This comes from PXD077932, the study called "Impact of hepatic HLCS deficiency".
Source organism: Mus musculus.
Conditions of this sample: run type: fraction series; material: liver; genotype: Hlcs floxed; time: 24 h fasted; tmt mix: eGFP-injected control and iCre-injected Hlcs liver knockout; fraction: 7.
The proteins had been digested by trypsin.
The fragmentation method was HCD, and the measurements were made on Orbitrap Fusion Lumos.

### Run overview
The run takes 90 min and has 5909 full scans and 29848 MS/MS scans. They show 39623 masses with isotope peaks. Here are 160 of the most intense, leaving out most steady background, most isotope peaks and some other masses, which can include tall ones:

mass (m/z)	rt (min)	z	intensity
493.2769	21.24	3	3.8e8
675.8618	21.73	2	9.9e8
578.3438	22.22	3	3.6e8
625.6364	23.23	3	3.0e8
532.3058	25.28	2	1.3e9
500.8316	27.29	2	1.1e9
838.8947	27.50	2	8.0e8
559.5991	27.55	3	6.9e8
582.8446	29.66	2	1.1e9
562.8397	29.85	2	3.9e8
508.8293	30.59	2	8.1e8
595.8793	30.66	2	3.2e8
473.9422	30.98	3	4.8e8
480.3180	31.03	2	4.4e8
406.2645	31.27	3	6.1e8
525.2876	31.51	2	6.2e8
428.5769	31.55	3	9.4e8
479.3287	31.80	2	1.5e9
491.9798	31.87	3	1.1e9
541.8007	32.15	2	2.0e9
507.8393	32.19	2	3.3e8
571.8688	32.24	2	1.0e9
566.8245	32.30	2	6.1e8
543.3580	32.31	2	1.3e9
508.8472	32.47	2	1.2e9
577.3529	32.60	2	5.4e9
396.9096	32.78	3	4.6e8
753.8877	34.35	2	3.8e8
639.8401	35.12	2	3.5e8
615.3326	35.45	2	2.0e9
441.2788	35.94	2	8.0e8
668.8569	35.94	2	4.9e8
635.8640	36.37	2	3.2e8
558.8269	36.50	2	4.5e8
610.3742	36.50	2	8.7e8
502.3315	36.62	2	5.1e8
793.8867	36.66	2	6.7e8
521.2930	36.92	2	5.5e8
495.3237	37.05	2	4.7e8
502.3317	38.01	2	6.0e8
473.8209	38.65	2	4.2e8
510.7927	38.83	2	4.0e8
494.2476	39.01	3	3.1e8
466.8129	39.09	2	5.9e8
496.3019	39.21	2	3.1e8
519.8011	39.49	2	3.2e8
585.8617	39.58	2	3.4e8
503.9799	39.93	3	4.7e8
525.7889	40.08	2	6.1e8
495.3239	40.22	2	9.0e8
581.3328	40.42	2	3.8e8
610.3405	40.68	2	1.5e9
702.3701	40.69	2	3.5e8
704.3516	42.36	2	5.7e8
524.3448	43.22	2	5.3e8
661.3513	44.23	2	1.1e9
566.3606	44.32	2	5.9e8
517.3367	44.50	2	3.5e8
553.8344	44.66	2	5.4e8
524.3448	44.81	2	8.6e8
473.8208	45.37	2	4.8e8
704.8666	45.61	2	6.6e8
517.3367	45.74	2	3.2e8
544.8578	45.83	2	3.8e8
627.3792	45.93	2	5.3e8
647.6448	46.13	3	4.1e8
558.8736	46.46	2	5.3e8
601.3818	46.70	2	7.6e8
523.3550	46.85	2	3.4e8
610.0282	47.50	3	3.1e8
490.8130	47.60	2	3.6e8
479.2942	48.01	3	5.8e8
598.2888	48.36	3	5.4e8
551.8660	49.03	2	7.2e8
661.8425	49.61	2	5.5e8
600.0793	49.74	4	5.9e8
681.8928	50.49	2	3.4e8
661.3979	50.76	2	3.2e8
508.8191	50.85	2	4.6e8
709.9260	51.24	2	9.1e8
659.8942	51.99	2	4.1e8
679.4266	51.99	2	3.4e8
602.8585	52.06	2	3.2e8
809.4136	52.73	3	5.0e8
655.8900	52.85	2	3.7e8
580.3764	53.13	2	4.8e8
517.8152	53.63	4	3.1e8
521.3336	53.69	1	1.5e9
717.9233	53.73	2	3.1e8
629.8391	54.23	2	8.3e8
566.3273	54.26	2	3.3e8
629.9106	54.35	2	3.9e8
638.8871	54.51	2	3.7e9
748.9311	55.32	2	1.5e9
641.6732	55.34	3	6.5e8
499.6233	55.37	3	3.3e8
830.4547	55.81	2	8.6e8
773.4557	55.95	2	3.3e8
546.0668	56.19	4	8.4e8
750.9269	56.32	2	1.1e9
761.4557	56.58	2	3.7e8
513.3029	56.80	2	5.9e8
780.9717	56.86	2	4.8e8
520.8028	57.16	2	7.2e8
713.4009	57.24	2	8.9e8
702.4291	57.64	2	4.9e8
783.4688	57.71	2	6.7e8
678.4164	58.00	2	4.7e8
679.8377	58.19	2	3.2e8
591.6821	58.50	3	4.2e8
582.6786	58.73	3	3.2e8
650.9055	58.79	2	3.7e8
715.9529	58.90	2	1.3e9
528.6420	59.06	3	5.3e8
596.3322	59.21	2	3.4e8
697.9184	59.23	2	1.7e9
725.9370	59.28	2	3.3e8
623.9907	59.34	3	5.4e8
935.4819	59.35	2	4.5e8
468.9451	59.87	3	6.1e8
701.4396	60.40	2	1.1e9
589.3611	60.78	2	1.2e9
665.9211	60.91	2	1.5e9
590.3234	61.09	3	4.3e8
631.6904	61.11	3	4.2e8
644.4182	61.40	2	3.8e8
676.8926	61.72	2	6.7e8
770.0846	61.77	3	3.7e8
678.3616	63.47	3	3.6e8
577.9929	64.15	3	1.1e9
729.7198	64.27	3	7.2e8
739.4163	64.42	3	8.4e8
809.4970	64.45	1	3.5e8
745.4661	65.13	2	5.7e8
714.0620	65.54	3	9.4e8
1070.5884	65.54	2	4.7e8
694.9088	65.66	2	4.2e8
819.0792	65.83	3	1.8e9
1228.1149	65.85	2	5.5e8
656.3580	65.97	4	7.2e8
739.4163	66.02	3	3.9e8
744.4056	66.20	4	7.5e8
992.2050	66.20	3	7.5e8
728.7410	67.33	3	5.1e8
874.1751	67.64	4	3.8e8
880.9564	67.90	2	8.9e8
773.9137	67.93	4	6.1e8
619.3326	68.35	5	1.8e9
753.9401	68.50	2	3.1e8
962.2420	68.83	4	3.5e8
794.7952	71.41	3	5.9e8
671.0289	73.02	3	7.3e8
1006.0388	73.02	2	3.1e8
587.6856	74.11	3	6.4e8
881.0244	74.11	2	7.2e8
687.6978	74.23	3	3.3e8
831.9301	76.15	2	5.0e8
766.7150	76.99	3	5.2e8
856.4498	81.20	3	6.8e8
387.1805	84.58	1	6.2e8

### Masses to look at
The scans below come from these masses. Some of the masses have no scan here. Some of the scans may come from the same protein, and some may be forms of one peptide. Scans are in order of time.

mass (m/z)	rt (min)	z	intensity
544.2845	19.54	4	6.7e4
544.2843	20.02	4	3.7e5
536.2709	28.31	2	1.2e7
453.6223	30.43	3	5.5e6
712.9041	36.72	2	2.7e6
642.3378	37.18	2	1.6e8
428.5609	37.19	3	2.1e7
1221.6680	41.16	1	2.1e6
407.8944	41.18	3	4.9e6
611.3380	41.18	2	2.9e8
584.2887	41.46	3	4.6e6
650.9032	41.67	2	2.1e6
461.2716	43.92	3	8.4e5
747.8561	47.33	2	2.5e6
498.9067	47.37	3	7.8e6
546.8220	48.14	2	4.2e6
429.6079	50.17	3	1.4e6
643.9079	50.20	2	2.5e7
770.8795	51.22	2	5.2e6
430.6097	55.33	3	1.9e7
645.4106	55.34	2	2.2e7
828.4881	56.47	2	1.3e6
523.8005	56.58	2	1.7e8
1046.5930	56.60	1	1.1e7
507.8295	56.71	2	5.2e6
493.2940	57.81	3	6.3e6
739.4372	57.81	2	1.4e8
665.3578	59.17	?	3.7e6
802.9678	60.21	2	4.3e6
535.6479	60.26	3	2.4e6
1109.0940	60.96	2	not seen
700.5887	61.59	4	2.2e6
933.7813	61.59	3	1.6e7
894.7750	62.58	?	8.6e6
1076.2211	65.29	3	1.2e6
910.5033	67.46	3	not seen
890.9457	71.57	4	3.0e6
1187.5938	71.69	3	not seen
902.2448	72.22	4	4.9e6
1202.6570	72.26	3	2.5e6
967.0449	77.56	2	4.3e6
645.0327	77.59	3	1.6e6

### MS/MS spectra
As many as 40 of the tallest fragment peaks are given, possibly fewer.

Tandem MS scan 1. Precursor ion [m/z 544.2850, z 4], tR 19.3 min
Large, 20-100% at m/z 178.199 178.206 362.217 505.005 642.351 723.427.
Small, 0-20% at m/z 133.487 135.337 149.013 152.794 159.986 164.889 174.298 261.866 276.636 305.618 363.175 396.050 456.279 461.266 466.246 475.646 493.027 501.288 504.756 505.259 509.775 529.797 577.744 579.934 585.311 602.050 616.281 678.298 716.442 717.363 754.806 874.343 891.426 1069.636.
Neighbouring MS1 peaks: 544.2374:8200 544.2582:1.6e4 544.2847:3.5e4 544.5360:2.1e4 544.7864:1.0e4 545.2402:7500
Annotated peaks: {"y6+": 723.427, "y6++": 362.217, "y8++ +PT": 461.266, "y9++ +H": 529.797, "y11++ +PQ": 642.351, "b3+ +[+229.1629]-SPS": 501.288, "b5+ +SE": 717.363, "b7+ +SS": 891.426, "y10-NH3++": 585.311, "PQH internal": 363.175}
Possible identities: {"[+229.1629]-SPSSESSPQHPTPPTRPR": 0.90}
From: Dual specificity mitogen-activated protein kinase kinase 7 (Map2k7, Q8CE90)

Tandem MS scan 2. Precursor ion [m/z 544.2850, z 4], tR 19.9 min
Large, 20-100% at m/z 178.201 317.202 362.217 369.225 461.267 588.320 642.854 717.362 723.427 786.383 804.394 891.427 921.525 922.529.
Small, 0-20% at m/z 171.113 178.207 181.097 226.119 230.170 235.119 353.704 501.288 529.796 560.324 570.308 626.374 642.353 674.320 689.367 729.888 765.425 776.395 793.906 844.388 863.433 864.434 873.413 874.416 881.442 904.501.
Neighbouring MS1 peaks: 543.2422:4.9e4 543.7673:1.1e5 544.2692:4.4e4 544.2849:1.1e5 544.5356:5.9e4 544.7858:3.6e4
The same precursor as scan 1. Shared peaks include scan 1's b3+, b5+, b7+, y6+, y6++, y8++, y9++ and y11++.
Annotated peaks: {"y5+": 626.374, "y6+ +P": 723.427, "y6++": 362.217, "y8+ +PT": 921.525, "y8++": 461.267, "y9++ +H": 529.796, "y11++ +PQ": 642.353, "y14++ +ESS": 793.906, "b1+ +[+229.1629]-S": 317.202, "b3+ +PS": 501.288, "b4+ +S": 588.320, "b5+ +E": 717.362, "b6+ +S": 804.394, "b7+ +S": 891.427, "y6-NH3++": 353.704, "y8-NH3+": 904.501, "b4-H2O+": 570.308, "b6-H2O+": 786.383, "b7-H2O+": 873.413, "a4+": 560.324, "a5+": 689.367, "a6+": 776.395, "a7+": 863.433, "PQ internal": 226.119, "HP internal": 235.119, "intact tag": 230.170, "b7-H2O+ isotope": 874.416}
Possible identities: {"[+229.1629]-SPSSESSPQHPTPPTRPR": 0.99}
From: Dual specificity mitogen-activated protein kinase kinase 7 (Map2k7, Q8CE90)

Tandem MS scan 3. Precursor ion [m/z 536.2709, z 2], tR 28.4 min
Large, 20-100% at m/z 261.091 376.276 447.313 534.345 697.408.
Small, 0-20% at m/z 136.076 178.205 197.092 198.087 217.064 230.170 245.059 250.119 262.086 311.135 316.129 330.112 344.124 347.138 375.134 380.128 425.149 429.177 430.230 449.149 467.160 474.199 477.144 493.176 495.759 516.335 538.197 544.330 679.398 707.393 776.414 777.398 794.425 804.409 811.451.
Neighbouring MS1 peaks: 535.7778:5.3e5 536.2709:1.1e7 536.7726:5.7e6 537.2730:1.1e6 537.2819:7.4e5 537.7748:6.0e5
Annotated peaks: {"y1+ +K[+229.1629]": 376.276, "y2+ +A": 447.313, "y3+ +S": 534.345, "y4+ +Y": 697.408, "y5+ +N": 811.451, "b2+ +[+42.0106]-AM[+15.9949]": 261.091, "b3+ +N": 375.134, "b4+ +Y": 538.197, "y3-H2O+": 516.335, "y4-H2O+": 679.398, "y5-NH3+": 794.425, "b2-CH4SO+": 197.092, "b3-CH4SO+": 311.135, "b4-CH4SO+": 474.199, "a3+": 347.138, "M[+15.9949]N internal": 262.086, "M[+15.9949]NY internal": 425.149, "Imm-Y": 136.076, "intact tag": 230.170}
Possible identities: {"[+42.0106]-AM[+15.9949]NYSAK[+229.1629]": 0.99}
From: Cell cycle control protein 50A (Tmem30a, Q8VEK0)

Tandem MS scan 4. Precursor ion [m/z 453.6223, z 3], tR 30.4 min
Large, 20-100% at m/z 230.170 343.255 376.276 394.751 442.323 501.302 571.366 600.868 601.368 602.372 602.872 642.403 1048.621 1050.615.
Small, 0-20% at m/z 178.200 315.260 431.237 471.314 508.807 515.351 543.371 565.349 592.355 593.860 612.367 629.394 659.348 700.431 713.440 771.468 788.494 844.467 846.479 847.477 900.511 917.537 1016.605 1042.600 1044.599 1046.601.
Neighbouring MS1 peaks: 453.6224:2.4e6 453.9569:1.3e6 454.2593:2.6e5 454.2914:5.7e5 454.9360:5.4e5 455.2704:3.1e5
Annotated peaks: {"y1+ +K[+229.1629]": 376.276, "y5+": 788.494, "y5++": 394.751, "y6+ +E": 917.537, "y7+ +V": 1016.605, "y7++": 508.807, "b1+ +[+229.1629]-I": 343.255, "b2+ +V": 442.323, "b3+ +E": 571.366, "b4+ +A": 642.403, "b5+ +A": 713.440, "y2-NH3+": 515.351, "y3-NH3+": 629.394, "y4-NH3+": 700.431, "y5-NH3+": 771.468, "y6-NH3+": 900.511, "a1+": 315.260, "a3+": 543.371, "intact tag": 230.170}
Possible identities: {"[+229.1629]-IVEAANRK[+229.1629]": 0.99}
From: NADH dehydrogenase [ubiquinone] 1 alpha subcomplex assembly factor 2 (Ndufaf2, Q59J78)

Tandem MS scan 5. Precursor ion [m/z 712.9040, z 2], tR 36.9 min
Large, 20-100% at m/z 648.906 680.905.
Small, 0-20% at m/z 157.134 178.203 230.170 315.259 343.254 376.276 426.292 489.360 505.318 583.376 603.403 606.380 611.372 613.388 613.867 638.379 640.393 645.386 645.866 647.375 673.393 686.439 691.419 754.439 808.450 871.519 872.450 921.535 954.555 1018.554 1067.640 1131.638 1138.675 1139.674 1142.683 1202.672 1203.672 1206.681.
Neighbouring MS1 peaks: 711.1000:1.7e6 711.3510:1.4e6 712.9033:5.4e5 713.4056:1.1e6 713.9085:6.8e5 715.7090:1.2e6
Annotated peaks: {"y1+ +K[+229.1629]": 376.276, "y2+ +I": 489.360, "y3+ +N": 603.403, "b1+ +[+229.1629]-L": 343.254, "y4-CH4SO+": 686.439, "y6-CH4SO+": 871.519, "y7-CH4SO+": 1018.554, "b2-CH4SO+": 426.292, "b4-CH4SO+": 611.372, "b6-CH4SO+": 872.450, "a1+": 315.259, "prec-CH4SO++": 680.905, "intact tag": 230.170}
Possible identities: {"[+229.1629]-LM[+15.9949]GQM[+15.9949]NIK[+229.1629]": 0.90}
From: Lipid droplet-associated hydrolase (Ldah, Q8BVA5)

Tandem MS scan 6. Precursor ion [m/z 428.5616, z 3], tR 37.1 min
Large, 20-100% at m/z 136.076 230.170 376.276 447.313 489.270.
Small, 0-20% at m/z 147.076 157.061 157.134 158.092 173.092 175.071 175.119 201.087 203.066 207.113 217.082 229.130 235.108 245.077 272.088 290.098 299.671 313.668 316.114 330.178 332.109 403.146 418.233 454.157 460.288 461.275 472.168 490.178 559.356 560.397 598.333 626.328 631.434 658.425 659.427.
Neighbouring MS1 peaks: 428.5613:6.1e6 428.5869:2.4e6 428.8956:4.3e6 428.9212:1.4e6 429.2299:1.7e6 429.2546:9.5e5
Annotated peaks: {"y1+ +K[+229.1629]": 376.276, "y2+ +A": 447.313, "y3+ +I": 560.397, "y4+ +A": 631.434, "b2+ +SS": 175.071, "b3+ +D": 290.098, "b5+ +EA": 490.178, "b2-H2O+": 157.061, "b3-H2O+": 272.088, "b5-H2O+": 472.168, "a2+": 147.076, "EA-CO internal": 173.092, "EA internal": 201.087, "SD internal": 203.066, "AY-CO internal": 207.113, "DE-CO internal": 217.082, "AY internal": 235.108, "DE internal": 245.077, "DEA internal": 316.114, "SDE internal": 332.109, "SDEA internal": 403.146, "Imm-Y": 136.076, "intact tag": 230.170}
Possible identities: {"SSDEAYAIAK[+229.1629]": 0.99}
From: Succinate--CoA ligase [ADP-forming] subunit beta, mitochondrial (Sucla2, Q9Z2I9)

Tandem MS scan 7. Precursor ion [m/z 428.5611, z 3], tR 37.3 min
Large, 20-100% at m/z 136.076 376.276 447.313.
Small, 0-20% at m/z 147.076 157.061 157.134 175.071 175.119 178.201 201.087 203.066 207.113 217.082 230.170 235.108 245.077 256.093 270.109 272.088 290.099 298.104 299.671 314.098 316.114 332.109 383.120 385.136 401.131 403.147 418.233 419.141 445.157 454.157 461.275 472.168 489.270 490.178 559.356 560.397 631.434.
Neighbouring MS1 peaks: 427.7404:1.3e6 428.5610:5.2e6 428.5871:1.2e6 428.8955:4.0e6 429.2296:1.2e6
The same precursor as scan 6 and at about the same time. Shared peaks include that scan's b2+, b3+, b5+, y1+, y2+, y3+ and y4+.
Annotated peaks: {"y1+ +K[+229.1629]": 376.276, "y2+ +A": 447.313, "y3+ +I": 560.397, "y4+ +A": 631.434, "b2+ +SS": 175.071, "b3+ +D": 290.099, "b4+ +E": 419.141, "b5+ +A": 490.178, "b2-H2O+": 157.061, "b3-H2O+": 272.088, "b4-H2O+": 401.131, "b5-H2O+": 472.168, "a2+": 147.076, "EA internal": 201.087, "SD internal": 203.066, "AY-CO internal": 207.113, "DE-CO internal": 217.082, "AY internal": 235.108, "DE internal": 245.077, "DEA-H2O internal": 298.104, "SDE-H2O internal": 314.098, "DEA internal": 316.114, "SDE internal": 332.109, "SDEA internal": 403.147, "Imm-Y": 136.076, "intact tag": 230.170}
Possible identities: {"SSDEAYAIAK[+229.1629]": 0.99}
From: Succinate--CoA ligase [ADP-forming] subunit beta, mitochondrial (Sucla2, Q9Z2I9)

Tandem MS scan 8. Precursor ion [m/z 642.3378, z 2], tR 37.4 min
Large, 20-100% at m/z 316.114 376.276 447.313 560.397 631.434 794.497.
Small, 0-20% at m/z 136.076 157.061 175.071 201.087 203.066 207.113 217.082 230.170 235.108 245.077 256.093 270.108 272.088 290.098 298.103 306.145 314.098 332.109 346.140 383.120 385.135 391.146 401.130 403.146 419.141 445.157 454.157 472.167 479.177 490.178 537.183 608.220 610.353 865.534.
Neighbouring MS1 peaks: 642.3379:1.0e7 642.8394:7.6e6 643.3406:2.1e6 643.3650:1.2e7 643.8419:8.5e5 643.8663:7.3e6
Same neutral mass as scan 7, at another charge and at about the same time. Recurring here: scan 7's b2+, b3+, b4+, b5+, y1+, y2+, y3+ and y4+.
Annotated peaks: {"y1+ +K[+229.1629]": 376.276, "y2+ +A": 447.313, "y3+ +I": 560.397, "y4+ +A": 631.434, "y5+ +Y": 794.497, "y6+ +A": 865.534, "b2+ +SS": 175.071, "b3+ +D": 290.098, "b4+ +E": 419.141, "b5+ +A": 490.178, "b2-H2O+": 157.061, "b3-H2O+": 272.088, "b4-H2O+": 401.130, "b5-H2O+": 472.167, "a4+": 391.146, "EA internal": 201.087, "SD internal": 203.066, "AY-CO internal": 207.113, "DE-CO internal": 217.082, "AY internal": 235.108, "DE internal": 245.077, "DEA-H2O internal": 298.103, "AYA internal": 306.145, "SDE-H2O internal": 314.098, "DEA internal": 316.114, "SDE internal": 332.109, "SDEA internal": 403.146, "DEAY internal": 479.177, "Imm-Y": 136.076, "intact tag": 230.170}
Possible identities: {"SSDEAYAIAK[+229.1629]": 0.99}
From: Succinate--CoA ligase [ADP-forming] subunit beta, mitochondrial (Sucla2, Q9Z2I9)

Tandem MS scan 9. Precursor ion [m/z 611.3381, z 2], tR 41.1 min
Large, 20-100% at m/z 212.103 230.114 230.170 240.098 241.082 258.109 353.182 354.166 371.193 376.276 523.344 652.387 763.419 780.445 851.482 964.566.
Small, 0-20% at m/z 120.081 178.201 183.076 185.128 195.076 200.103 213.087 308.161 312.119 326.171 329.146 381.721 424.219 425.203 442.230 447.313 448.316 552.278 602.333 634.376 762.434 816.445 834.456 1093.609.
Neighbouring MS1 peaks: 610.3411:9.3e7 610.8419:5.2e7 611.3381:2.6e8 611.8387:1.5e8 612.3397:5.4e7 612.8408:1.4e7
Annotated peaks: {"y1+ +K[+229.1629]": 376.276, "y2+ +F": 523.344, "y3+ +E": 652.387, "y4+ +Q": 780.445, "y5+ +A": 851.482, "y6+ +I": 964.566, "y7+ +E": 1093.609, "b2+ +QE": 258.109, "b3+ +I": 371.193, "b4+ +A": 442.230, "y3-H2O+": 634.376, "y4-H2O+": 762.434, "y4-NH3+": 763.419, "y4-H2O++": 381.721, "y5-NH3+": 834.456, "b2-H2O+": 240.098, "b2-NH3+": 241.082, "b3-H2O+": 353.182, "b3-NH3+": 354.166, "b4-H2O+": 424.219, "b4-NH3+": 425.203, "b5-H2O+": 552.278, "a2+": 230.114, "prec-H2O++": 602.333, "IA internal": 185.128, "AQ internal": 200.103, "AQE internal": 329.146, "Imm-F": 120.081, "intact tag": 230.170}
Possible identities: {"QEIAQEFK[+229.1629]": 0.99}
From: Annexin A5 (Anxa5, P48036)

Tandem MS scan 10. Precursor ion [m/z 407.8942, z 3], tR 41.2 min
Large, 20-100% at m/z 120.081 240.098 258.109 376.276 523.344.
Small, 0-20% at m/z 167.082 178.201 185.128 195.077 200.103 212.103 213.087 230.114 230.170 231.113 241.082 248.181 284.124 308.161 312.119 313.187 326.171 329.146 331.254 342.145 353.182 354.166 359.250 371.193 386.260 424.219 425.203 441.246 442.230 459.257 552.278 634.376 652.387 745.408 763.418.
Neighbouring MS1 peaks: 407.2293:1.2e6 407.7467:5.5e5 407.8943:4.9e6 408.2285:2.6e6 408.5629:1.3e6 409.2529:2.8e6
Same neutral mass as scan 9, in a different charge state and at about the same time. Shared peaks include that scan's b2+, b3+, b4+, y1+, y2+ and y3+.
Annotated peaks: {"y1+ +K[+229.1629]": 376.276, "y2+ +F": 523.344, "y3+ +E": 652.387, "b2+ +QE": 258.109, "b3+ +I": 371.193, "b4+ +A": 442.230, "y1-NH3+": 359.250, "y3-H2O+": 634.376, "y4-NH3+": 763.418, "b2-H2O+": 240.098, "b2-NH3+": 241.082, "b3-H2O+": 353.182, "b3-NH3+": 354.166, "b4-H2O+": 424.219, "b4-NH3+": 425.203, "b5-H2O+": 552.278, "a2+": 230.114, "IA internal": 185.128, "AQ internal": 200.103, "IAQ internal": 313.187, "AQE internal": 329.146, "Imm-F": 120.081, "intact tag": 230.170}
Possible identities: {"QEIAQEFK[+229.1629]": 0.99}
From: Annexin A5 (Anxa5, P48036)

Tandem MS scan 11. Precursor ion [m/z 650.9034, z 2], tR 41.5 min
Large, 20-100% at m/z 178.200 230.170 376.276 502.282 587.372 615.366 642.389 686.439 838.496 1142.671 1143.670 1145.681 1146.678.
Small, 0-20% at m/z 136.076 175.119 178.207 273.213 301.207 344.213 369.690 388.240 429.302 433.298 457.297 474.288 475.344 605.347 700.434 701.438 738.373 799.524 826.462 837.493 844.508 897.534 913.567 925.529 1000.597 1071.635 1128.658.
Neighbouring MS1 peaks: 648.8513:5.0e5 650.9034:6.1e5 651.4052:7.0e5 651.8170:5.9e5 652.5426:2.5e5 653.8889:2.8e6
Annotated peaks: {"y1+ +K[+229.1629]": 376.276, "y2+ +V": 475.344, "y4+ +PN": 686.439, "y5+ +L": 799.524, "y6+ +N": 913.567, "y7+ +S": 1000.597, "b1+ +[+229.1629]-A": 301.207, "b2+ +S": 388.240, "b3+ +N": 502.282, "b4+ +L": 615.366, "b6+ +PN": 826.462, "b7+ +V": 925.529, "a1+": 273.213, "a3+": 474.288, "a4+": 587.372, "a7+": 897.534, "prec-NH3++": 642.389, "intact tag": 230.170}
Possible identities: {"[+229.1629]-ASNLPNVK[+229.1629]": 0.99}
From: Isoform 2 of Dysferlin (Dysf, Q9ESD7-2)

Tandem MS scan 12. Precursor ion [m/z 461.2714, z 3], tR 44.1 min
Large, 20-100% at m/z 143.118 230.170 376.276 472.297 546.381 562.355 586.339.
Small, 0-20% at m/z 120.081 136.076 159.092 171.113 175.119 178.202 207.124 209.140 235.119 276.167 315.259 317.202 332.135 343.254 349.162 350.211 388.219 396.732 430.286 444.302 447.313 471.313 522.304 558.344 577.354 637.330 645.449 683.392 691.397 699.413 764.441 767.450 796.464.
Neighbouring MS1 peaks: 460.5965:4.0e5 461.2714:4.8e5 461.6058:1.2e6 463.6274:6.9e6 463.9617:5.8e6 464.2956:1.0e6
Annotated peaks: {"y1+ +K[+229.1629]": 376.276, "y2+ +W": 562.355, "y3+ +H": 699.413, "y3++": 350.211, "y4+ +P": 796.464, "b1+ +[+229.1629]-I": 343.254, "b2+ +E": 472.297, "b3+ +N": 586.339, "b4+ +P": 683.392, "a1+": 315.259, "a2+": 444.302, "a3+": 558.344, "PH-CO internal": 207.124, "PH internal": 235.119, "NPH internal": 349.162, "Imm-W": 159.092, "intact tag": 230.170}
Possible identities: {"[+229.1629]-IENPHWK[+229.1629]": 0.99}
From: Asialoglycoprotein receptor 2 (Asgr2, P24721)

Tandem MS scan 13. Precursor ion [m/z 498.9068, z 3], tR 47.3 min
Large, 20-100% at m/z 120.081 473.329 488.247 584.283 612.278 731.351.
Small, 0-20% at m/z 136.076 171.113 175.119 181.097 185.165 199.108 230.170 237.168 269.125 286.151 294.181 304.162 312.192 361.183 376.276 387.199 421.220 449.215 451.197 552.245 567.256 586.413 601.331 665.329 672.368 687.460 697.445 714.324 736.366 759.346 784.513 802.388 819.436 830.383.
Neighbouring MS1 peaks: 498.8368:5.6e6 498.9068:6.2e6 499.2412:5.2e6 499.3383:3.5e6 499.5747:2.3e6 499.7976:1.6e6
Annotated peaks: {"y1+ +R": 175.119, "y2+ +E": 304.162, "y3+ +M[+15.9949]": 451.197, "y4+ +T": 552.245, "y5+ +I": 665.329, "y6+ +A": 736.366, "b2+ +RE": 286.151, "b3+ +Y": 449.215, "b4+ +Y": 612.278, "b5+ +F": 759.346, "b6+ +A": 830.383, "y3-CH4SO+": 387.199, "y4-CH4SO+": 488.247, "y5-CH4SO+": 601.331, "y6-CH4SO+": 672.368, "y7-CH4SO+": 819.436, "b2-NH3+": 269.125, "a3+": 421.220, "a4+": 584.283, "a5+": 731.351, "a6+": 802.388, "Imm-F": 120.081, "Imm-Y": 136.076}
Possible identities: {"REYYFAITM[+15.9949]ER": 0.99}
From: Succinate--CoA ligase [ADP-forming] subunit beta, mitochondrial (Sucla2, Q9Z2I9)

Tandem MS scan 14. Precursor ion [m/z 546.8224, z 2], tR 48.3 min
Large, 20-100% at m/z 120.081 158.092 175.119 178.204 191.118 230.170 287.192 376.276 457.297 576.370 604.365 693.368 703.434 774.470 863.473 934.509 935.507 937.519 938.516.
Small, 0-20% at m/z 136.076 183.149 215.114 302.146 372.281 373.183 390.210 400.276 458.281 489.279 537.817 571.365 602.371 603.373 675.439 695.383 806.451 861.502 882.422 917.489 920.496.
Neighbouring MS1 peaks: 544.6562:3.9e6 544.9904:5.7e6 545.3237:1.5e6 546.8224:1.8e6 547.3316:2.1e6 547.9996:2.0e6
Annotated peaks: {"y1+ +R": 175.119, "y4+ +ASG": 390.210, "y5+ +V": 489.279, "y7+ +GF": 693.368, "y8+ +L": 806.451, "b1+ +[+229.1629]-G": 287.192, "b2+ +L": 400.276, "b3+ +G": 457.297, "b4+ +F": 604.365, "b5+ +V": 703.434, "b6+ +A": 774.470, "b7+ +S": 861.502, "y1-NH3+": 158.092, "y2-NH3+": 215.114, "y3-NH3+": 302.146, "y4-NH3+": 373.183, "a2+": 372.281, "a4+": 576.370, "a5+": 675.439, "prec-H2O++": 537.817, "Imm-F": 120.081, "intact tag": 230.170}
Possible identities: {"[+229.1629]-GLGFVASGR": 0.99}
From: Acyl-coenzyme A synthetase ACSM5, mitochondrial (Acsm5, Q8BGA8)

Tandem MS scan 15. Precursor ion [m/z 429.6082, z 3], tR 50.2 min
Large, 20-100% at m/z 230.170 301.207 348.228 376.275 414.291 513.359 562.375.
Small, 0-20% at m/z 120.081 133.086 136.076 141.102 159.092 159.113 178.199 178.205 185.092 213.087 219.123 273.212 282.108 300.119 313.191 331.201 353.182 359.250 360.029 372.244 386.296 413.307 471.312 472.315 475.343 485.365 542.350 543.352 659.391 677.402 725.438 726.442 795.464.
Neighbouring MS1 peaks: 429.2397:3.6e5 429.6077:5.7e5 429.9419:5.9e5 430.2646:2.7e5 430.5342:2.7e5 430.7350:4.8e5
Annotated peaks: {"y1+ +K[+229.1629]": 376.275, "y2+ +V": 475.343, "y3+ +S": 562.375, "y4+ +D": 677.402, "b1+ +[+229.1629]-A": 301.207, "b2+ +L": 414.291, "b3+ +V": 513.359, "b5+ +PD": 725.438, "y1-NH3+": 359.250, "y4-H2O+": 659.391, "a1+": 273.212, "a2+": 386.296, "a3+": 485.365, "PD-CO internal": 185.092, "PD internal": 213.087, "PDS-H2O internal": 282.108, "PDS internal": 300.119, "intact tag": 230.170}
Possible identities: {"[+229.1629]-ALVPDSVK[+229.1629]": 0.99}
From: Transcription and mRNA export factor ENY2 (Eny2, Q9JIX0)

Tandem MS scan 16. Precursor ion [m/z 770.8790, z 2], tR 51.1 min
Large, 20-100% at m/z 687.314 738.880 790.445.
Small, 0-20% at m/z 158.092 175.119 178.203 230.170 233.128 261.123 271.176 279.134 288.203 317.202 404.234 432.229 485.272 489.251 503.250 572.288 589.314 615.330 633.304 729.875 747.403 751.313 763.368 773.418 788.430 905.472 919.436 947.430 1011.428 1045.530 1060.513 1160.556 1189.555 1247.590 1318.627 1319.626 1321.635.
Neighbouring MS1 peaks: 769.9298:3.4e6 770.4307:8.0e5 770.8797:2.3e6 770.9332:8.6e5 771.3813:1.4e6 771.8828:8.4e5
Annotated peaks: {"y1+ +R": 175.119, "y2+ +L": 288.203, "y6+": 790.445, "y7+ +D": 905.472, "b1+ +[+229.1629]-S": 317.202, "b2+ +D": 432.229, "b3+ +G": 489.251, "b5+ +M[+15.9949]D": 751.313, "b7+ +PY": 1011.428, "y1-NH3+": 158.092, "y2-NH3+": 271.176, "y6-NH3+": 773.418, "y9-CH4SO+": 1045.530, "y10-CH4SO+": 1160.556, "b4-CH4SO+": 572.288, "b5-CH4SO+": 687.314, "b7-CH4SO+": 947.430, "b8-CH4SO+": 1060.513, "b9-CH4SO+": 1189.555, "a2+": 404.234, "prec-CH4SO++": 738.880, "PY-CO internal": 233.128, "PY internal": 261.123, "PYIE internal": 503.250, "intact tag": 230.170}
Possible identities: {"[+229.1629]-SDGM[+15.9949]DPYIELR": 0.99}
From: Chemokine subfamily B Cys-X-Cys (Ppbp, Q9EQI5)

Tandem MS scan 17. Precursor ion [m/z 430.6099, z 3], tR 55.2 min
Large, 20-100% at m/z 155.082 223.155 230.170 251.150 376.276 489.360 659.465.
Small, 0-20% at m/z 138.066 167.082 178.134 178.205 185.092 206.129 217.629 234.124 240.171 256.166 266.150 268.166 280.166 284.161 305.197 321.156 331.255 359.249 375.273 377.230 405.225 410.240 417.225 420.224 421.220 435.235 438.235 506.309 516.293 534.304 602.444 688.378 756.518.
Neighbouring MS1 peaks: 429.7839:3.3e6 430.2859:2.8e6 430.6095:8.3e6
Annotated peaks: {"y1+ +K[+229.1629]": 376.276, "y2+ +L": 489.360, "y3+ +L": 602.444, "y4+ +G": 659.465, "y5+ +P": 756.518, "b2+ +HL": 251.150, "b4+ +PS": 435.235, "b5+ +V": 534.304, "b7+ +PG": 688.378, "y1-NH3+": 359.249, "b4-H2O+": 417.225, "b5-H2O+": 516.293, "a2+": 223.155, "a5+": 506.309, "PG internal": 155.082, "PS-H2O internal": 167.082, "PS internal": 185.092, "PSV-H2O internal": 266.150, "PGL internal": 268.166, "PSV internal": 284.161, "PSVPG internal": 438.235, "intact tag": 230.170}
Possible identities: {"HLPSVPGLLK[+229.1629]": 0.99}
From: Amine oxidase [flavin-containing] B (Maob, Q8BW75)

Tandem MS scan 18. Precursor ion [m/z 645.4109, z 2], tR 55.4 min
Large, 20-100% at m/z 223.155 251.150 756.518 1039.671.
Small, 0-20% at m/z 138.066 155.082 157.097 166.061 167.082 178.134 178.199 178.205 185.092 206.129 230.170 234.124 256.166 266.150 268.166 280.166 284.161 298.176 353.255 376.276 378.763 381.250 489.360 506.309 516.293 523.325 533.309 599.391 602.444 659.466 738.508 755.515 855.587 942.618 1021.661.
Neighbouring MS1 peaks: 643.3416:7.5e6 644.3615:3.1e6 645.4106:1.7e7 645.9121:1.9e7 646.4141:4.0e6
The same neutral mass as scan 17, at another charge and at about the same time. The peaks in common include scan 17's b2+, y1+, y2+, y3+, y4+ and y5+.
Annotated peaks: {"y1+ +K[+229.1629]": 376.276, "y2+ +L": 489.360, "y3+ +L": 602.444, "y4+ +G": 659.466, "y5+ +P": 756.518, "y5++": 378.763, "y6+ +V": 855.587, "y7+ +S": 942.618, "y8+ +P": 1039.671, "b2+ +HL": 251.150, "y8-H2O+": 1021.661, "b5-H2O+": 516.293, "a2+": 223.155, "PG internal": 155.082, "PS-CO internal": 157.097, "PS-H2O internal": 167.082, "PS internal": 185.092, "PSV-H2O internal": 266.150, "PGL internal": 268.166, "LPS-H2O internal": 280.166, "PSV internal": 284.161, "LPS internal": 298.176, "PGLL internal": 381.250, "intact tag": 230.170}
Possible identities: {"HLPSVPGLLK[+229.1629]": 0.99}
From: Amine oxidase [flavin-containing] B (Maob, Q8BW75)

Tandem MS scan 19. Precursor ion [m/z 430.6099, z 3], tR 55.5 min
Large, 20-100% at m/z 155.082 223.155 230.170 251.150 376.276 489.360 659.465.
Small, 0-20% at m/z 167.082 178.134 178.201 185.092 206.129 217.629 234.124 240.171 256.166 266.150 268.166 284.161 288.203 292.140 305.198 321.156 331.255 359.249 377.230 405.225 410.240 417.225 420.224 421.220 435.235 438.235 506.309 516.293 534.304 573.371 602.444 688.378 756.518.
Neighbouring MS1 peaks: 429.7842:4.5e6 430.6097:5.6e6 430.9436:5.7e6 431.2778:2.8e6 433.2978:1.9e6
The same precursor as scan 17 and at about the same time. Shared peaks include scan 17's b4+, b5+, b7+, y1+, y2+, y3+, y4+ and y5+.
Annotated peaks: {"y1+ +K[+229.1629]": 376.276, "y2+ +L": 489.360, "y3+ +L": 602.444, "y4+ +G": 659.465, "y5+ +P": 756.518, "b2+ +HL": 251.150, "b4+ +PS": 435.235, "b5+ +V": 534.304, "b7+ +PG": 688.378, "y1-NH3+": 359.249, "b4-H2O+": 417.225, "b5-H2O+": 516.293, "a2+": 223.155, "a5+": 506.309, "PG internal": 155.082, "PS-H2O internal": 167.082, "PS internal": 185.092, "PSV-H2O internal": 266.150, "PGL internal": 268.166, "PSV internal": 284.161, "PSVPG internal": 438.235, "intact tag": 230.170}
Possible identities: {"HLPSVPGLLK[+229.1629]": 0.99}
From: Amine oxidase [flavin-containing] B (Maob, Q8BW75)

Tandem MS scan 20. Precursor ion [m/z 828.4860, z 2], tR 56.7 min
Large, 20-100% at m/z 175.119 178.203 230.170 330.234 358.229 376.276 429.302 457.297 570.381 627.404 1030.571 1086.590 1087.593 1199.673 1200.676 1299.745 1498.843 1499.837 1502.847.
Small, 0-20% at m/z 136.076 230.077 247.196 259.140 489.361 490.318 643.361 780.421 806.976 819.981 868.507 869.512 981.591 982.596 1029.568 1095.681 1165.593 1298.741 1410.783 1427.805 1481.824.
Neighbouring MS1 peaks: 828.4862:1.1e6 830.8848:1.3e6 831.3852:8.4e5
Annotated peaks: {"y1+ +R": 175.119, "y10+": 1029.568, "y11+ +G": 1086.590, "y12+ +I": 1199.673, "y13+ +V": 1298.741, "b1+ +[+229.1629]-Q": 358.229, "b2+ +V": 457.297, "b3+ +I": 570.381, "b4+ +G": 627.404, "b7+ +PSG": 868.507, "b8+ +L": 981.591, "y2-NH3+": 259.140, "a1+": 330.234, "a2+": 429.302, "intact tag": 230.170, "b7+ isotope": 869.512, "b8+ isotope": 982.596}
Possible identities: {"[+229.1629]-QVIGPSGLLQGTTR": 0.99}
From: ATP-binding cassette sub-family C member 6 (Abcc6, Q9R1S7)

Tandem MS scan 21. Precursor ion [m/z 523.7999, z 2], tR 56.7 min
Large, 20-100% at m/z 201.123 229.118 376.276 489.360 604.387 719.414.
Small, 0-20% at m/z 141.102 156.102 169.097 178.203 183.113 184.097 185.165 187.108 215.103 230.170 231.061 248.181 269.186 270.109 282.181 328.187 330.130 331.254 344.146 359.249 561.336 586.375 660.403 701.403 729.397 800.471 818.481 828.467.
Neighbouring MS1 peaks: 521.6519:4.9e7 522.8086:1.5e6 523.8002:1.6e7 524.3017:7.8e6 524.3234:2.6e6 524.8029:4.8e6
Annotated peaks: {"y1+ +K[+229.1629]": 376.276, "y2+ +L": 489.360, "y3+ +D": 604.387, "y4+ +D": 719.414, "y5+ +V": 818.481, "b2+ +DL": 229.118, "b3+ +V": 328.187, "y1-NH3+": 359.249, "y3-H2O+": 586.375, "y4-H2O+": 701.403, "y5-H2O+": 800.471, "a2+": 201.123, "VD-CO internal": 187.108, "VD internal": 215.103, "DD internal": 231.061, "VDD internal": 330.130, "DDL internal": 344.146, "intact tag": 230.170}
Possible identities: {"DLVDDLK[+229.1629]": 0.99}
From: Annexin A5 (Anxa5, P48036)

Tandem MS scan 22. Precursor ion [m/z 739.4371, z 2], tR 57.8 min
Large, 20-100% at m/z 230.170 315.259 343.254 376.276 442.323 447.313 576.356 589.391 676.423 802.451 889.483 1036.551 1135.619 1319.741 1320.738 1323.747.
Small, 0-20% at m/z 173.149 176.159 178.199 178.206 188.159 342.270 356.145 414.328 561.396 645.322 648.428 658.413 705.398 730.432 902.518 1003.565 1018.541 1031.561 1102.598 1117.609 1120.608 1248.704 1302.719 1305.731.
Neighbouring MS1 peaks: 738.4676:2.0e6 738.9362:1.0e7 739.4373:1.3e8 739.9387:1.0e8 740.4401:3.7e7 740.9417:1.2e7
Annotated peaks: {"y1+ +K[+229.1629]": 376.276, "y2+ +A": 447.313, "y3+ +E": 576.356, "y4+ +E": 705.398, "y5+ +P": 802.451, "y6+ +S": 889.483, "y7+ +F": 1036.551, "y8+ +V": 1135.619, "b1+ +[+229.1629]-I": 343.254, "b2+ +V": 442.323, "b3+ +F": 589.391, "b4+ +S": 676.423, "b6+ +PE": 902.518, "b7+ +E": 1031.561, "b8+ +A": 1102.598, "y7-H2O+": 1018.541, "y8-H2O+": 1117.609, "b4-H2O+": 658.413, "a1+": 315.259, "a2+": 414.328, "a3+": 561.396, "a4+": 648.428, "a7+": 1003.565, "prec-H2O++": 730.432, "PEE internal": 356.145, "intact tag": 230.170}
Possible identities: {"[+229.1629]-IVFSPEEAK[+229.1629]": 0.99}
From: Succinate--CoA ligase [ADP-forming] subunit beta, mitochondrial (Sucla2, Q9Z2I9)

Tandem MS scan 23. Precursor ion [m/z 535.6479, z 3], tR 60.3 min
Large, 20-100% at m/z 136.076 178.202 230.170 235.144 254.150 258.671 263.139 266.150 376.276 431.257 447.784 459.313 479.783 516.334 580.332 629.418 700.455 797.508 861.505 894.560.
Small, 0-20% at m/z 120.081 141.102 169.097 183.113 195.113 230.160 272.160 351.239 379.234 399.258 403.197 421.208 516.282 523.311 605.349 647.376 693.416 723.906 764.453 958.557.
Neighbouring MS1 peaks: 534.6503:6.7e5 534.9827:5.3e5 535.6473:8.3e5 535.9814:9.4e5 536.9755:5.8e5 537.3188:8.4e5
Annotated peaks: {"y1+ +K[+229.1629]": 376.276, "y2+ +M[+15.9949]": 523.311, "y3+ +G": 580.332, "y4+ +L": 693.416, "y5+ +A": 764.453, "y6+ +P": 861.505, "y6++": 431.257, "y7+ +P": 958.557, "y7++": 479.783, "b2+ +YV": 263.139, "b6+": 647.376, "y2-CH4SO+": 459.313, "y3-CH4SO+": 516.334, "y4-CH4SO+": 629.418, "y5-CH4SO+": 700.455, "y6-CH4SO+": 797.508, "y6-CH4SO++": 399.258, "y7-CH4SO+": 894.560, "y7-CH4SO++": 447.784, "b5-H2O+": 516.282, "a2+": 235.144, "PA-CO internal": 141.102, "PA internal": 169.097, "PP internal": 195.113, "ISA-H2O internal": 254.150, "PPA internal": 266.150, "ISA internal": 272.160, "AIPP internal": 379.234, "Imm-Y": 136.076, "intact tag": 230.170}
Possible identities: {"YVISAIPPALGM[+15.9949]K[+229.1629]": 0.99}
From: Amine oxidase [flavin-containing] B (Maob, Q8BW75)

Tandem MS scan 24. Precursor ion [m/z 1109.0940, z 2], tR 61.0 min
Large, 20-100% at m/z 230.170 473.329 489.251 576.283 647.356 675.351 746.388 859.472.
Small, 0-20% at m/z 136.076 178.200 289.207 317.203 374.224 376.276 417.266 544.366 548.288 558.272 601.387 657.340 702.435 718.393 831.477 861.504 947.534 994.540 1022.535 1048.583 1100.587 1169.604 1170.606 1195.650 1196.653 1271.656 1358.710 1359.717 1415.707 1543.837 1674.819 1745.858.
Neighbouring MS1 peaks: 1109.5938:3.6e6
Annotated peaks: {"y1+ +K[+229.1629]": 376.276, "y2+ +P": 473.329, "y3+ +A": 544.366, "y4+ +G": 601.387, "y5+ +T": 702.435, "y8+ +SGT": 947.534, "y9+ +T": 1048.583, "y10+ +F": 1195.650, "y11+ +Y": 1358.710, "b1+ +[+229.1629]-S": 317.203, "b2+ +G": 374.224, "b3+ +D": 489.251, "b4+ +S": 576.283, "b5+ +V": 675.351, "b6+ +A": 746.388, "b7+ +I": 859.472, "b8+ +Y": 1022.535, "b9+ +F": 1169.604, "b4-H2O+": 558.272, "b5-H2O+": 657.340, "a1+": 289.207, "a4+": 548.288, "a5+": 647.356, "a6+": 718.393, "a7+": 831.477, "a8+": 994.540, "prec-NH3++": 1100.587, "Imm-Y": 136.076, "intact tag": 230.170, "b9+ isotope": 1170.606, "y10+ isotope": 1196.653, "y11+ isotope": 1359.717}
Possible identities: {"[+229.1629]-SGDSVAIYFTSGTTGAPK[+229.1629]": 0.99}
From: Acyl-coenzyme A synthetase ACSM5, mitochondrial (Acsm5, Q8BGA8)

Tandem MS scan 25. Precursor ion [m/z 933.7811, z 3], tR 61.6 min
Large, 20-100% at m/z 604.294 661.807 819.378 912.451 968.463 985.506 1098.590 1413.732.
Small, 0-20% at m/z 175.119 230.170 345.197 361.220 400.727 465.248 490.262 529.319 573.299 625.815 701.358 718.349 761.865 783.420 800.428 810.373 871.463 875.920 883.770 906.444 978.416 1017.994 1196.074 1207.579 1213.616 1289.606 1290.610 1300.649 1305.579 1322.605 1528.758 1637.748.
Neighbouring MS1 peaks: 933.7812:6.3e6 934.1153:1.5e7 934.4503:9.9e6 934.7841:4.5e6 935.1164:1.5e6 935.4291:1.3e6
Annotated peaks: {"y1+ +R": 175.119, "y3+ +SV": 361.220, "y4+ +E": 490.262, "b1+ +[+229.1629]-D": 345.197, "b3+ +AL": 529.319, "b5++ +RD": 400.727, "b6++ +E": 465.248, "b8+ +YD": 1207.579, "b8++": 604.294, "b9+ +D": 1322.605, "b9++": 661.807, "b10++ +L": 718.349, "b11++ +S": 761.865, "b12+ +D": 1637.748, "b12++": 819.378, "b13++ +L": 875.920, "b15++ +NA": 968.463, "b16++ +V": 1017.994, "y5-CH4SO+": 573.299, "y6-CH4SO+": 701.358, "y7-CH4SO+": 800.428, "y8-CH4SO+": 871.463, "y9-CH4SO+": 985.506, "y10-CH4SO+": 1098.590, "y11-CH4SO+": 1213.616, "y12-CH4SO+": 1300.649, "y13-CH4SO+": 1413.732, "y14-CH4SO+": 1528.758, "b5-NH3+": 783.420, "b9-NH3+": 1305.579, "b12-H2O++": 810.373, "prec-CH4SO+++": 912.451, "intact tag": 230.170}
Possible identities: {"[+229.1629]-DALRDEYDDLSDLNAVQM[+15.9949]ESVR": 0.99}
From: Membrane-associated progesterone receptor component 2 (Pgrmc2, Q80UU9)

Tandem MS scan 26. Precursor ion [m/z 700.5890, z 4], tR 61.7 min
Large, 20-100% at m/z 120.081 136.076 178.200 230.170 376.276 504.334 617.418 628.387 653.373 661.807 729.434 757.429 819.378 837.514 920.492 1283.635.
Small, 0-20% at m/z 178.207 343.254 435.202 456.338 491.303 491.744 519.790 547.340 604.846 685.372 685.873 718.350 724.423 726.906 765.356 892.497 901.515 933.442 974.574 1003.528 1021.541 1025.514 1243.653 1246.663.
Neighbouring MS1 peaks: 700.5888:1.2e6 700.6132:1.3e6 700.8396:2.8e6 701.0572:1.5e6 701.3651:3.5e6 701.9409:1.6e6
The same neutral mass as scan 25, at another charge and at about the same time. Recurring here: that scan's b9++, b10++ and b12++.
Annotated peaks: {"y6+": 765.356, "b9++": 661.807, "b10++ +L": 718.350, "b12++ +SD": 819.378, "Imm-Y": 136.076, "intact tag": 230.170}
Possible identities: {"[+229.1629]-DALRDEYDDLSDLNAVQM[+15.9949]ESVR": 0.60}
From: Membrane-associated progesterone receptor component 2 (Pgrmc2, Q80UU9), if the peptide is right
Looks chimeric with: [+229.1629]-LLGDEYTFDFPPHHHM[+15.9949]IQK[+229.1629], 4+, precursor 700.61. Ions: y1+ 376.276, b2+ 456.338, y2+ 504.334, y3+ 617.418, b4+ 628.387, b5+ 757.429, y5+ 901.515, b6+ 920.492, b7+ 1021.541, b9+ 1283.635

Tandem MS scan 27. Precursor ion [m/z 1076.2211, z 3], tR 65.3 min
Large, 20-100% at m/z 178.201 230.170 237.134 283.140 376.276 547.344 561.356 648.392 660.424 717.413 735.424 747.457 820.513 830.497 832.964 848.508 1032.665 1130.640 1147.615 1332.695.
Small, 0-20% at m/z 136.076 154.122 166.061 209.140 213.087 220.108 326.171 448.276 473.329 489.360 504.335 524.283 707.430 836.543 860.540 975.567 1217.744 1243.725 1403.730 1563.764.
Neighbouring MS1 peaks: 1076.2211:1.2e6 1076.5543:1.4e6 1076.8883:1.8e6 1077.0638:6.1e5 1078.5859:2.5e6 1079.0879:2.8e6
Annotated peaks: {"y1+ +K[+229.1629]": 376.276, "y2+ +Q": 504.335, "y3+ +G": 561.356, "y4+ +V": 660.424, "y5+ +S": 747.457, "y6+ +L": 860.540, "y7+ +D": 975.567, "y9+ +GD": 1147.615, "y11+ +GQ": 1332.695, "y12+ +A": 1403.730, "y13+ +C[+57.0215]": 1563.764, "b2+ +[+229.1629]-AF": 448.276, "b3+ +V": 547.344, "b4+ +T": 648.392, "b5+ +S": 735.424, "b6+ +L": 848.508, "b9+ +PGQ": 1130.640, "b10+ +L": 1243.725, "b5-H2O+": 717.413, "b6-H2O+": 830.497, "a5+": 707.430, "a6+": 820.513, "PGQ internal": 283.140, "PGQLQ internal": 524.283, "Imm-Y": 136.076, "intact tag": 230.170}
Possible identities: {"[+229.1629]-AFVTSLPGQLQYEC[+57.0215]AGQGDDLSVGQK[+229.1629]": 0.99}
From: ATP-binding cassette sub-family C member 6 (Abcc6, Q9R1S7)

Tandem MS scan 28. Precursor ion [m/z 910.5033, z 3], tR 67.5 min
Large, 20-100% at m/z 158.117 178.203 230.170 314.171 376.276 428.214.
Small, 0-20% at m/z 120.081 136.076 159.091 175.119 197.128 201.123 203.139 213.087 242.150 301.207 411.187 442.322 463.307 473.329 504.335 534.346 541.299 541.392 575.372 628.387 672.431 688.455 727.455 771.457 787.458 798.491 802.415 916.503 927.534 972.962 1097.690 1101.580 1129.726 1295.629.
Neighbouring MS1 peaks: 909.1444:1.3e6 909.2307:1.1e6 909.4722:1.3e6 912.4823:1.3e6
Annotated peaks: {"y1+ +K[+229.1629]": 376.276, "y2+ +Q": 504.335, "y3+ +A": 575.372, "y4+ +L": 688.455, "y8+": 1097.690, "b2+ +[+229.1629]-VL": 442.322, "b3+ +V": 541.392, "b4+ +M": 672.431, "b5+ +D": 787.458, "b6+ +E": 916.503, "b8+ +GQ": 1101.580, "QVAE internal": 428.214, "intact tag": 230.170}
Possible identities: {"[+229.1629]-VLVMDEGQVAESGSPAQLLAQK[+229.1629] via the M+1 peak": 0.99}
From: ATP-binding cassette sub-family C member 6 (Abcc6, Q9R1S7)

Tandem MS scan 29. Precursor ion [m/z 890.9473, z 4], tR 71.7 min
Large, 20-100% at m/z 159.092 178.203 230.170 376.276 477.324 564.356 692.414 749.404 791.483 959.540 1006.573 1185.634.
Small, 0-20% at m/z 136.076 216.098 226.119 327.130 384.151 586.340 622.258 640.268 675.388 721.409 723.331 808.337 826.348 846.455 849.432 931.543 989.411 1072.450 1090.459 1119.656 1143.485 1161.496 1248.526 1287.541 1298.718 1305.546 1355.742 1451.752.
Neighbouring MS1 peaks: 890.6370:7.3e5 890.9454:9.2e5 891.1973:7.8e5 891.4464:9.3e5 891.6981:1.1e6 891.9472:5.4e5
Annotated peaks: {"y1+ +K[+229.1629]": 376.276, "y2+ +T": 477.324, "y3+ +S": 564.356, "y4+ +Q": 692.414, "y5+ +V": 791.483, "y7+ +SQ": 1006.573, "y8+ +L": 1119.656, "b7+": 640.268, "b8+ +W": 826.348, "b9+ +Y": 989.411, "b10+ +T": 1090.459, "b11+ +A": 1161.496, "b12+ +S": 1248.526, "b13+ +G": 1305.546, "y4-NH3+": 675.388, "b7-H2O+": 622.258, "b8-H2O+": 808.337, "b10-H2O+": 1072.450, "b11-H2O+": 1143.485, "b13-H2O+": 1287.541, "SQ internal": 216.098, "PQ internal": 226.119, "Imm-Y": 136.076, "Imm-W": 159.092, "intact tag": 230.170}
Possible identities: {"EASHAGSWYTASGPQLNAQLEGWLSQVQSTK[+229.1629]": 0.90}
From: Protein MEMO1 (Memo1, Q91VH6)

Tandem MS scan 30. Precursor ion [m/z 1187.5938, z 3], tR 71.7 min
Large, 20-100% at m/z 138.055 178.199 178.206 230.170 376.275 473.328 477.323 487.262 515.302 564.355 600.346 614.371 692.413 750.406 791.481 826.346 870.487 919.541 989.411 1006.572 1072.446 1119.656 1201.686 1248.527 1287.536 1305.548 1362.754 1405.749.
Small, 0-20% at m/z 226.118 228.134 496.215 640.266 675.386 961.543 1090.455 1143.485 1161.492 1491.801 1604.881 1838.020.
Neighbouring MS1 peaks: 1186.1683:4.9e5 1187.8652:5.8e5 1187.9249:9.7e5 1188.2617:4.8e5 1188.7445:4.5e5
Same neutral mass as scan 29, in a different charge state and at about the same time. Recurring here: that scan's b13+, y1+, y2+, y3+, y4+, y5+, y7+ and y8+.
Annotated peaks: {"y1+ +K[+229.1629]": 376.275, "y2+ +T": 477.323, "y3+ +S": 564.355, "y4+ +Q": 692.413, "y5+ +V": 791.481, "y6+ +Q": 919.541, "y7+ +S": 1006.572, "y8+ +L": 1119.656, "y10+ +GW": 1362.754, "y11+ +E": 1491.801, "y12+ +L": 1604.881, "b5+": 496.215, "b7+ +GS": 640.266, "b8+ +W": 826.346, "b9+ +Y": 989.411, "b10+ +T": 1090.455, "b11+ +A": 1161.492, "b12+ +S": 1248.527, "b13+ +G": 1305.548, "y4-NH3+": 675.386, "b10-H2O+": 1072.446, "b11-H2O+": 1143.485, "b13-H2O+": 1287.536, "PQ internal": 226.118, "LN internal": 228.134, "intact tag": 230.170}
Possible identities: {"EASHAGSWYTASGPQLNAQLEGWLSQVQSTK[+229.1629]": 0.99}
From: Protein MEMO1 (Memo1, Q91VH6)

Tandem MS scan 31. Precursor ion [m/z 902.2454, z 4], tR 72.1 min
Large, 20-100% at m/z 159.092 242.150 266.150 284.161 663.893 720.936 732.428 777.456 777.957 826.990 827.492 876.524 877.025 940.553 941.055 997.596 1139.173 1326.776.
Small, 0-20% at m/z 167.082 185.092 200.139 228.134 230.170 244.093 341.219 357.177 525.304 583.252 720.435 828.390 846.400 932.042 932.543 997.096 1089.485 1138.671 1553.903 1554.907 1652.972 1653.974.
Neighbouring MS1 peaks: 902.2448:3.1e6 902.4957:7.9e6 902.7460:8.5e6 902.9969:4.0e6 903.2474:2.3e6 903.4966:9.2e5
Annotated peaks: {"y4+": 732.428, "y9+": 1326.776, "y9++": 663.893, "y10++ +L": 720.435, "y11+ +N": 1553.903, "y11++": 777.456, "y12+ +V": 1652.972, "y12++": 826.990, "y13++ +V": 876.524, "y14++ +Q": 940.553, "y15++ +L": 997.096, "y18++ +PSV": 1138.671, "b7+": 846.400, "b9+ +NE": 1089.485, "y14-NH3++": 932.042, "b7-H2O+": 828.390, "PS-H2O internal": 167.082, "PS internal": 185.092, "NI-CO internal": 200.139, "NI internal": 228.134, "IQ internal": 242.150, "NE internal": 244.093, "PSV-H2O internal": 266.150, "PSV internal": 284.161, "VLQ internal": 341.219, "INE internal": 357.177, "PSVLQ internal": 525.304, "Imm-W": 159.092, "intact tag": 230.170, "y10++ isotope": 720.936, "y11++ isotope": 777.957, "y12++ isotope": 827.492, "y13++ isotope": 877.025, "y14-NH3++ isotope": 932.543, "y14++ isotope": 941.055, "y15++ isotope": 997.596, "y18++ isotope": 1139.173, "y11+ isotope": 1554.907, "y12+ isotope": 1653.974}
Possible identities: {"ETWTTNINEIQPSVLQVVNLPIVERPVC[+57.0215]K[+229.1629]": 0.90}
From: Prothrombin (F2, P19221)

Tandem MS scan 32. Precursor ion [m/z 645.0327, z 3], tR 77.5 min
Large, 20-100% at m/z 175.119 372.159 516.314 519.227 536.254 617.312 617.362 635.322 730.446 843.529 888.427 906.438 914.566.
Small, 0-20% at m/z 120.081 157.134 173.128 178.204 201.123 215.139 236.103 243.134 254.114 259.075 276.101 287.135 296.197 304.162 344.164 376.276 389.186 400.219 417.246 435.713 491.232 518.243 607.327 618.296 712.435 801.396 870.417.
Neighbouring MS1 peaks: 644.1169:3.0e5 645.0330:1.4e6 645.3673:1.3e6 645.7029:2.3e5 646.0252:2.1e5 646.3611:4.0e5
Annotated peaks: {"y1+ +R": 175.119, "y2+ +E": 304.162, "y3+ +L": 417.246, "y4+ +V": 516.314, "y5+ +T": 617.362, "y6+ +L": 730.446, "y7+ +L": 843.529, "y8+ +A": 914.566, "b2+ +QM[+15.9949]": 276.101, "b3+ +I": 389.186, "b4+ +F": 536.254, "b5+ +V": 635.322, "b8+ +PSS": 906.438, "y2-NH3+": 287.135, "y3-NH3+": 400.219, "y6-H2O+": 712.435, "b2-NH3+": 259.075, "b3-NH3+": 372.159, "b4-H2O+": 518.243, "b4-NH3+": 519.227, "b5-H2O+": 617.312, "b5-NH3+": 618.296, "b7-H2O+": 801.396, "b8-H2O+": 888.427, "a5+": 607.327, "SI-CO internal": 173.128, "SI internal": 201.123, "LT internal": 215.139, "LE internal": 243.134, "Imm-F": 120.081}
Possible identities: {"QM[+15.9949]IFVPSSIALLTVLER": 0.99}
From: Estradiol 17-beta-dehydrogenase 11 (Hsd17b11, Q9EQ06)

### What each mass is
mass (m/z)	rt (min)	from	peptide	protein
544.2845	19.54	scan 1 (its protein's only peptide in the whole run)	[+229.1629]-SPSSESSPQHPTPPTRPR	Map2k7 (rests on one peptide)
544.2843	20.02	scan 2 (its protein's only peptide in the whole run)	[+229.1629]-SPSSESSPQHPTPPTRPR	Map2k7 (rests on one peptide)
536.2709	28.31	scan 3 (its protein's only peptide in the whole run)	[+42.0106]-AM[+15.9949]NYSAK[+229.1629]	Tmem30a (rests on one peptide)
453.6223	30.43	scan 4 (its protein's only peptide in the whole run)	[+229.1629]-IVEAANRK[+229.1629]	Ndufaf2 (rests on one peptide)
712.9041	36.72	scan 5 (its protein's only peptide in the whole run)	[+229.1629]-LM[+15.9949]GQM[+15.9949]NIK[+229.1629]	Ldah (rests on one peptide)
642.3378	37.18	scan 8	SSDEAYAIAK[+229.1629]	Sucla2
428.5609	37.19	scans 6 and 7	SSDEAYAIAK[+229.1629]	Sucla2
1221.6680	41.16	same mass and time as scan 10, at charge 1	QEIAQEFK[+229.1629]	Anxa5
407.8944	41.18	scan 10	QEIAQEFK[+229.1629]	Anxa5
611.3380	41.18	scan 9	QEIAQEFK[+229.1629]	Anxa5
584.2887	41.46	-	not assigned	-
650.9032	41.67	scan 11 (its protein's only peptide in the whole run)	[+229.1629]-ASNLPNVK[+229.1629]	Dysf (rests on one peptide)
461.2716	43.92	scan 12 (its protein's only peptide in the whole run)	[+229.1629]-IENPHWK[+229.1629]	Asgr2 (rests on one peptide)
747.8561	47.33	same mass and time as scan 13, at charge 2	REYYFAITM[+15.9949]ER	Sucla2
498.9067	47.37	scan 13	REYYFAITM[+15.9949]ER	Sucla2
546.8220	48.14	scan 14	[+229.1629]-GLGFVASGR	Acsm5
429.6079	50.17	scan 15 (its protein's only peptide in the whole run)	[+229.1629]-ALVPDSVK[+229.1629]	Eny2 (rests on one peptide)
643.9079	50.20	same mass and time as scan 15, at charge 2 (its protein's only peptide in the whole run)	[+229.1629]-ALVPDSVK[+229.1629]	Eny2 (rests on one peptide)
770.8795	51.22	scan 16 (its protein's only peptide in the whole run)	[+229.1629]-SDGM[+15.9949]DPYIELR	Ppbp (rests on one peptide)
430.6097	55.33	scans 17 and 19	HLPSVPGLLK[+229.1629]	Maob
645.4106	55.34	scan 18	HLPSVPGLLK[+229.1629]	Maob
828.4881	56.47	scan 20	[+229.1629]-QVIGPSGLLQGTTR	Abcc6
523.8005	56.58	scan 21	DLVDDLK[+229.1629]	Anxa5
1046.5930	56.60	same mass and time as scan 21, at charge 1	DLVDDLK[+229.1629]	Anxa5
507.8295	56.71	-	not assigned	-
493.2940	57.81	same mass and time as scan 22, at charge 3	[+229.1629]-IVFSPEEAK[+229.1629]	Sucla2
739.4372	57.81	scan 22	[+229.1629]-IVFSPEEAK[+229.1629]	Sucla2
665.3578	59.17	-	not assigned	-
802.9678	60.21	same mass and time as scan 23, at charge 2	YVISAIPPALGM[+15.9949]K[+229.1629]	Maob
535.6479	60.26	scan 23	YVISAIPPALGM[+15.9949]K[+229.1629]	Maob
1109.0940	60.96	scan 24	[+229.1629]-SGDSVAIYFTSGTTGAPK[+229.1629]	Acsm5
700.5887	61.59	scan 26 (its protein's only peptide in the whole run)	[+229.1629]-DALRDEYDDLSDLNAVQM[+15.9949]ESVR (uncertain)	Pgrmc2, if the peptide is right (rests on one peptide)
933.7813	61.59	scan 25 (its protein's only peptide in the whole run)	[+229.1629]-DALRDEYDDLSDLNAVQM[+15.9949]ESVR	Pgrmc2 (rests on one peptide)
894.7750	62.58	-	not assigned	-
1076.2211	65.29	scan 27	[+229.1629]-AFVTSLPGQLQYEC[+57.0215]AGQGDDLSVGQK[+229.1629]	Abcc6
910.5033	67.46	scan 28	[+229.1629]-VLVMDEGQVAESGSPAQLLAQK[+229.1629] via the M+1 peak	Abcc6
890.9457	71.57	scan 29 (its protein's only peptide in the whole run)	EASHAGSWYTASGPQLNAQLEGWLSQVQSTK[+229.1629]	Memo1 (rests on one peptide)
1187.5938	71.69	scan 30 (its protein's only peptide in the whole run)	EASHAGSWYTASGPQLNAQLEGWLSQVQSTK[+229.1629]	Memo1 (rests on one peptide)
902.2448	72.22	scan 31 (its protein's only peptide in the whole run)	ETWTTNINEIQPSVLQVVNLPIVERPVC[+57.0215]K[+229.1629]	F2 (rests on one peptide)
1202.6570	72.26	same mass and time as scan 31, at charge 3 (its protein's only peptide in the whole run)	ETWTTNINEIQPSVLQVVNLPIVERPVC[+57.0215]K[+229.1629]	F2 (rests on one peptide)
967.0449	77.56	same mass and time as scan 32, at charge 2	QM[+15.9949]IFVPSSIALLTVLER	Hsd17b11
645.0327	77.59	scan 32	QM[+15.9949]IFVPSSIALLTVLER	Hsd17b11

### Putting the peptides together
- Scans 6, 7, 8, 13 and 22: 3 peptides of Succinate--CoA ligase [ADP-forming] subunit beta, mitochondrial (Sucla2, Q9Z2I9). These scans cover residues 79-88, 121-129 and 165-175 of its 463 residues.
- Scans 9, 10 and 21: 2 peptides of Annexin A5 (Anxa5, P48036). These scans cover residues 49-56 and 62-68 of its 319 residues.
- Scans 14 and 24: 2 peptides of Acyl-coenzyme A synthetase ACSM5, mitochondrial (Acsm5, Q8BGA8). These scans cover residues 220-237 and 247-255 of its 578 residues.
- Scans 17, 18, 19 and 23: 2 peptides of Amine oxidase [flavin-containing] B (Maob, Q8BW75). These scans cover residues 259-271 and 485-494 of its 520 residues.
- Scans 20, 27 and 28: 3 peptides of ATP-binding cassette sub-family C member 6 (Abcc6, Q9R1S7). These scans cover residues 792-805, 1377-1402 and 1464-1485 of its 1498 residues.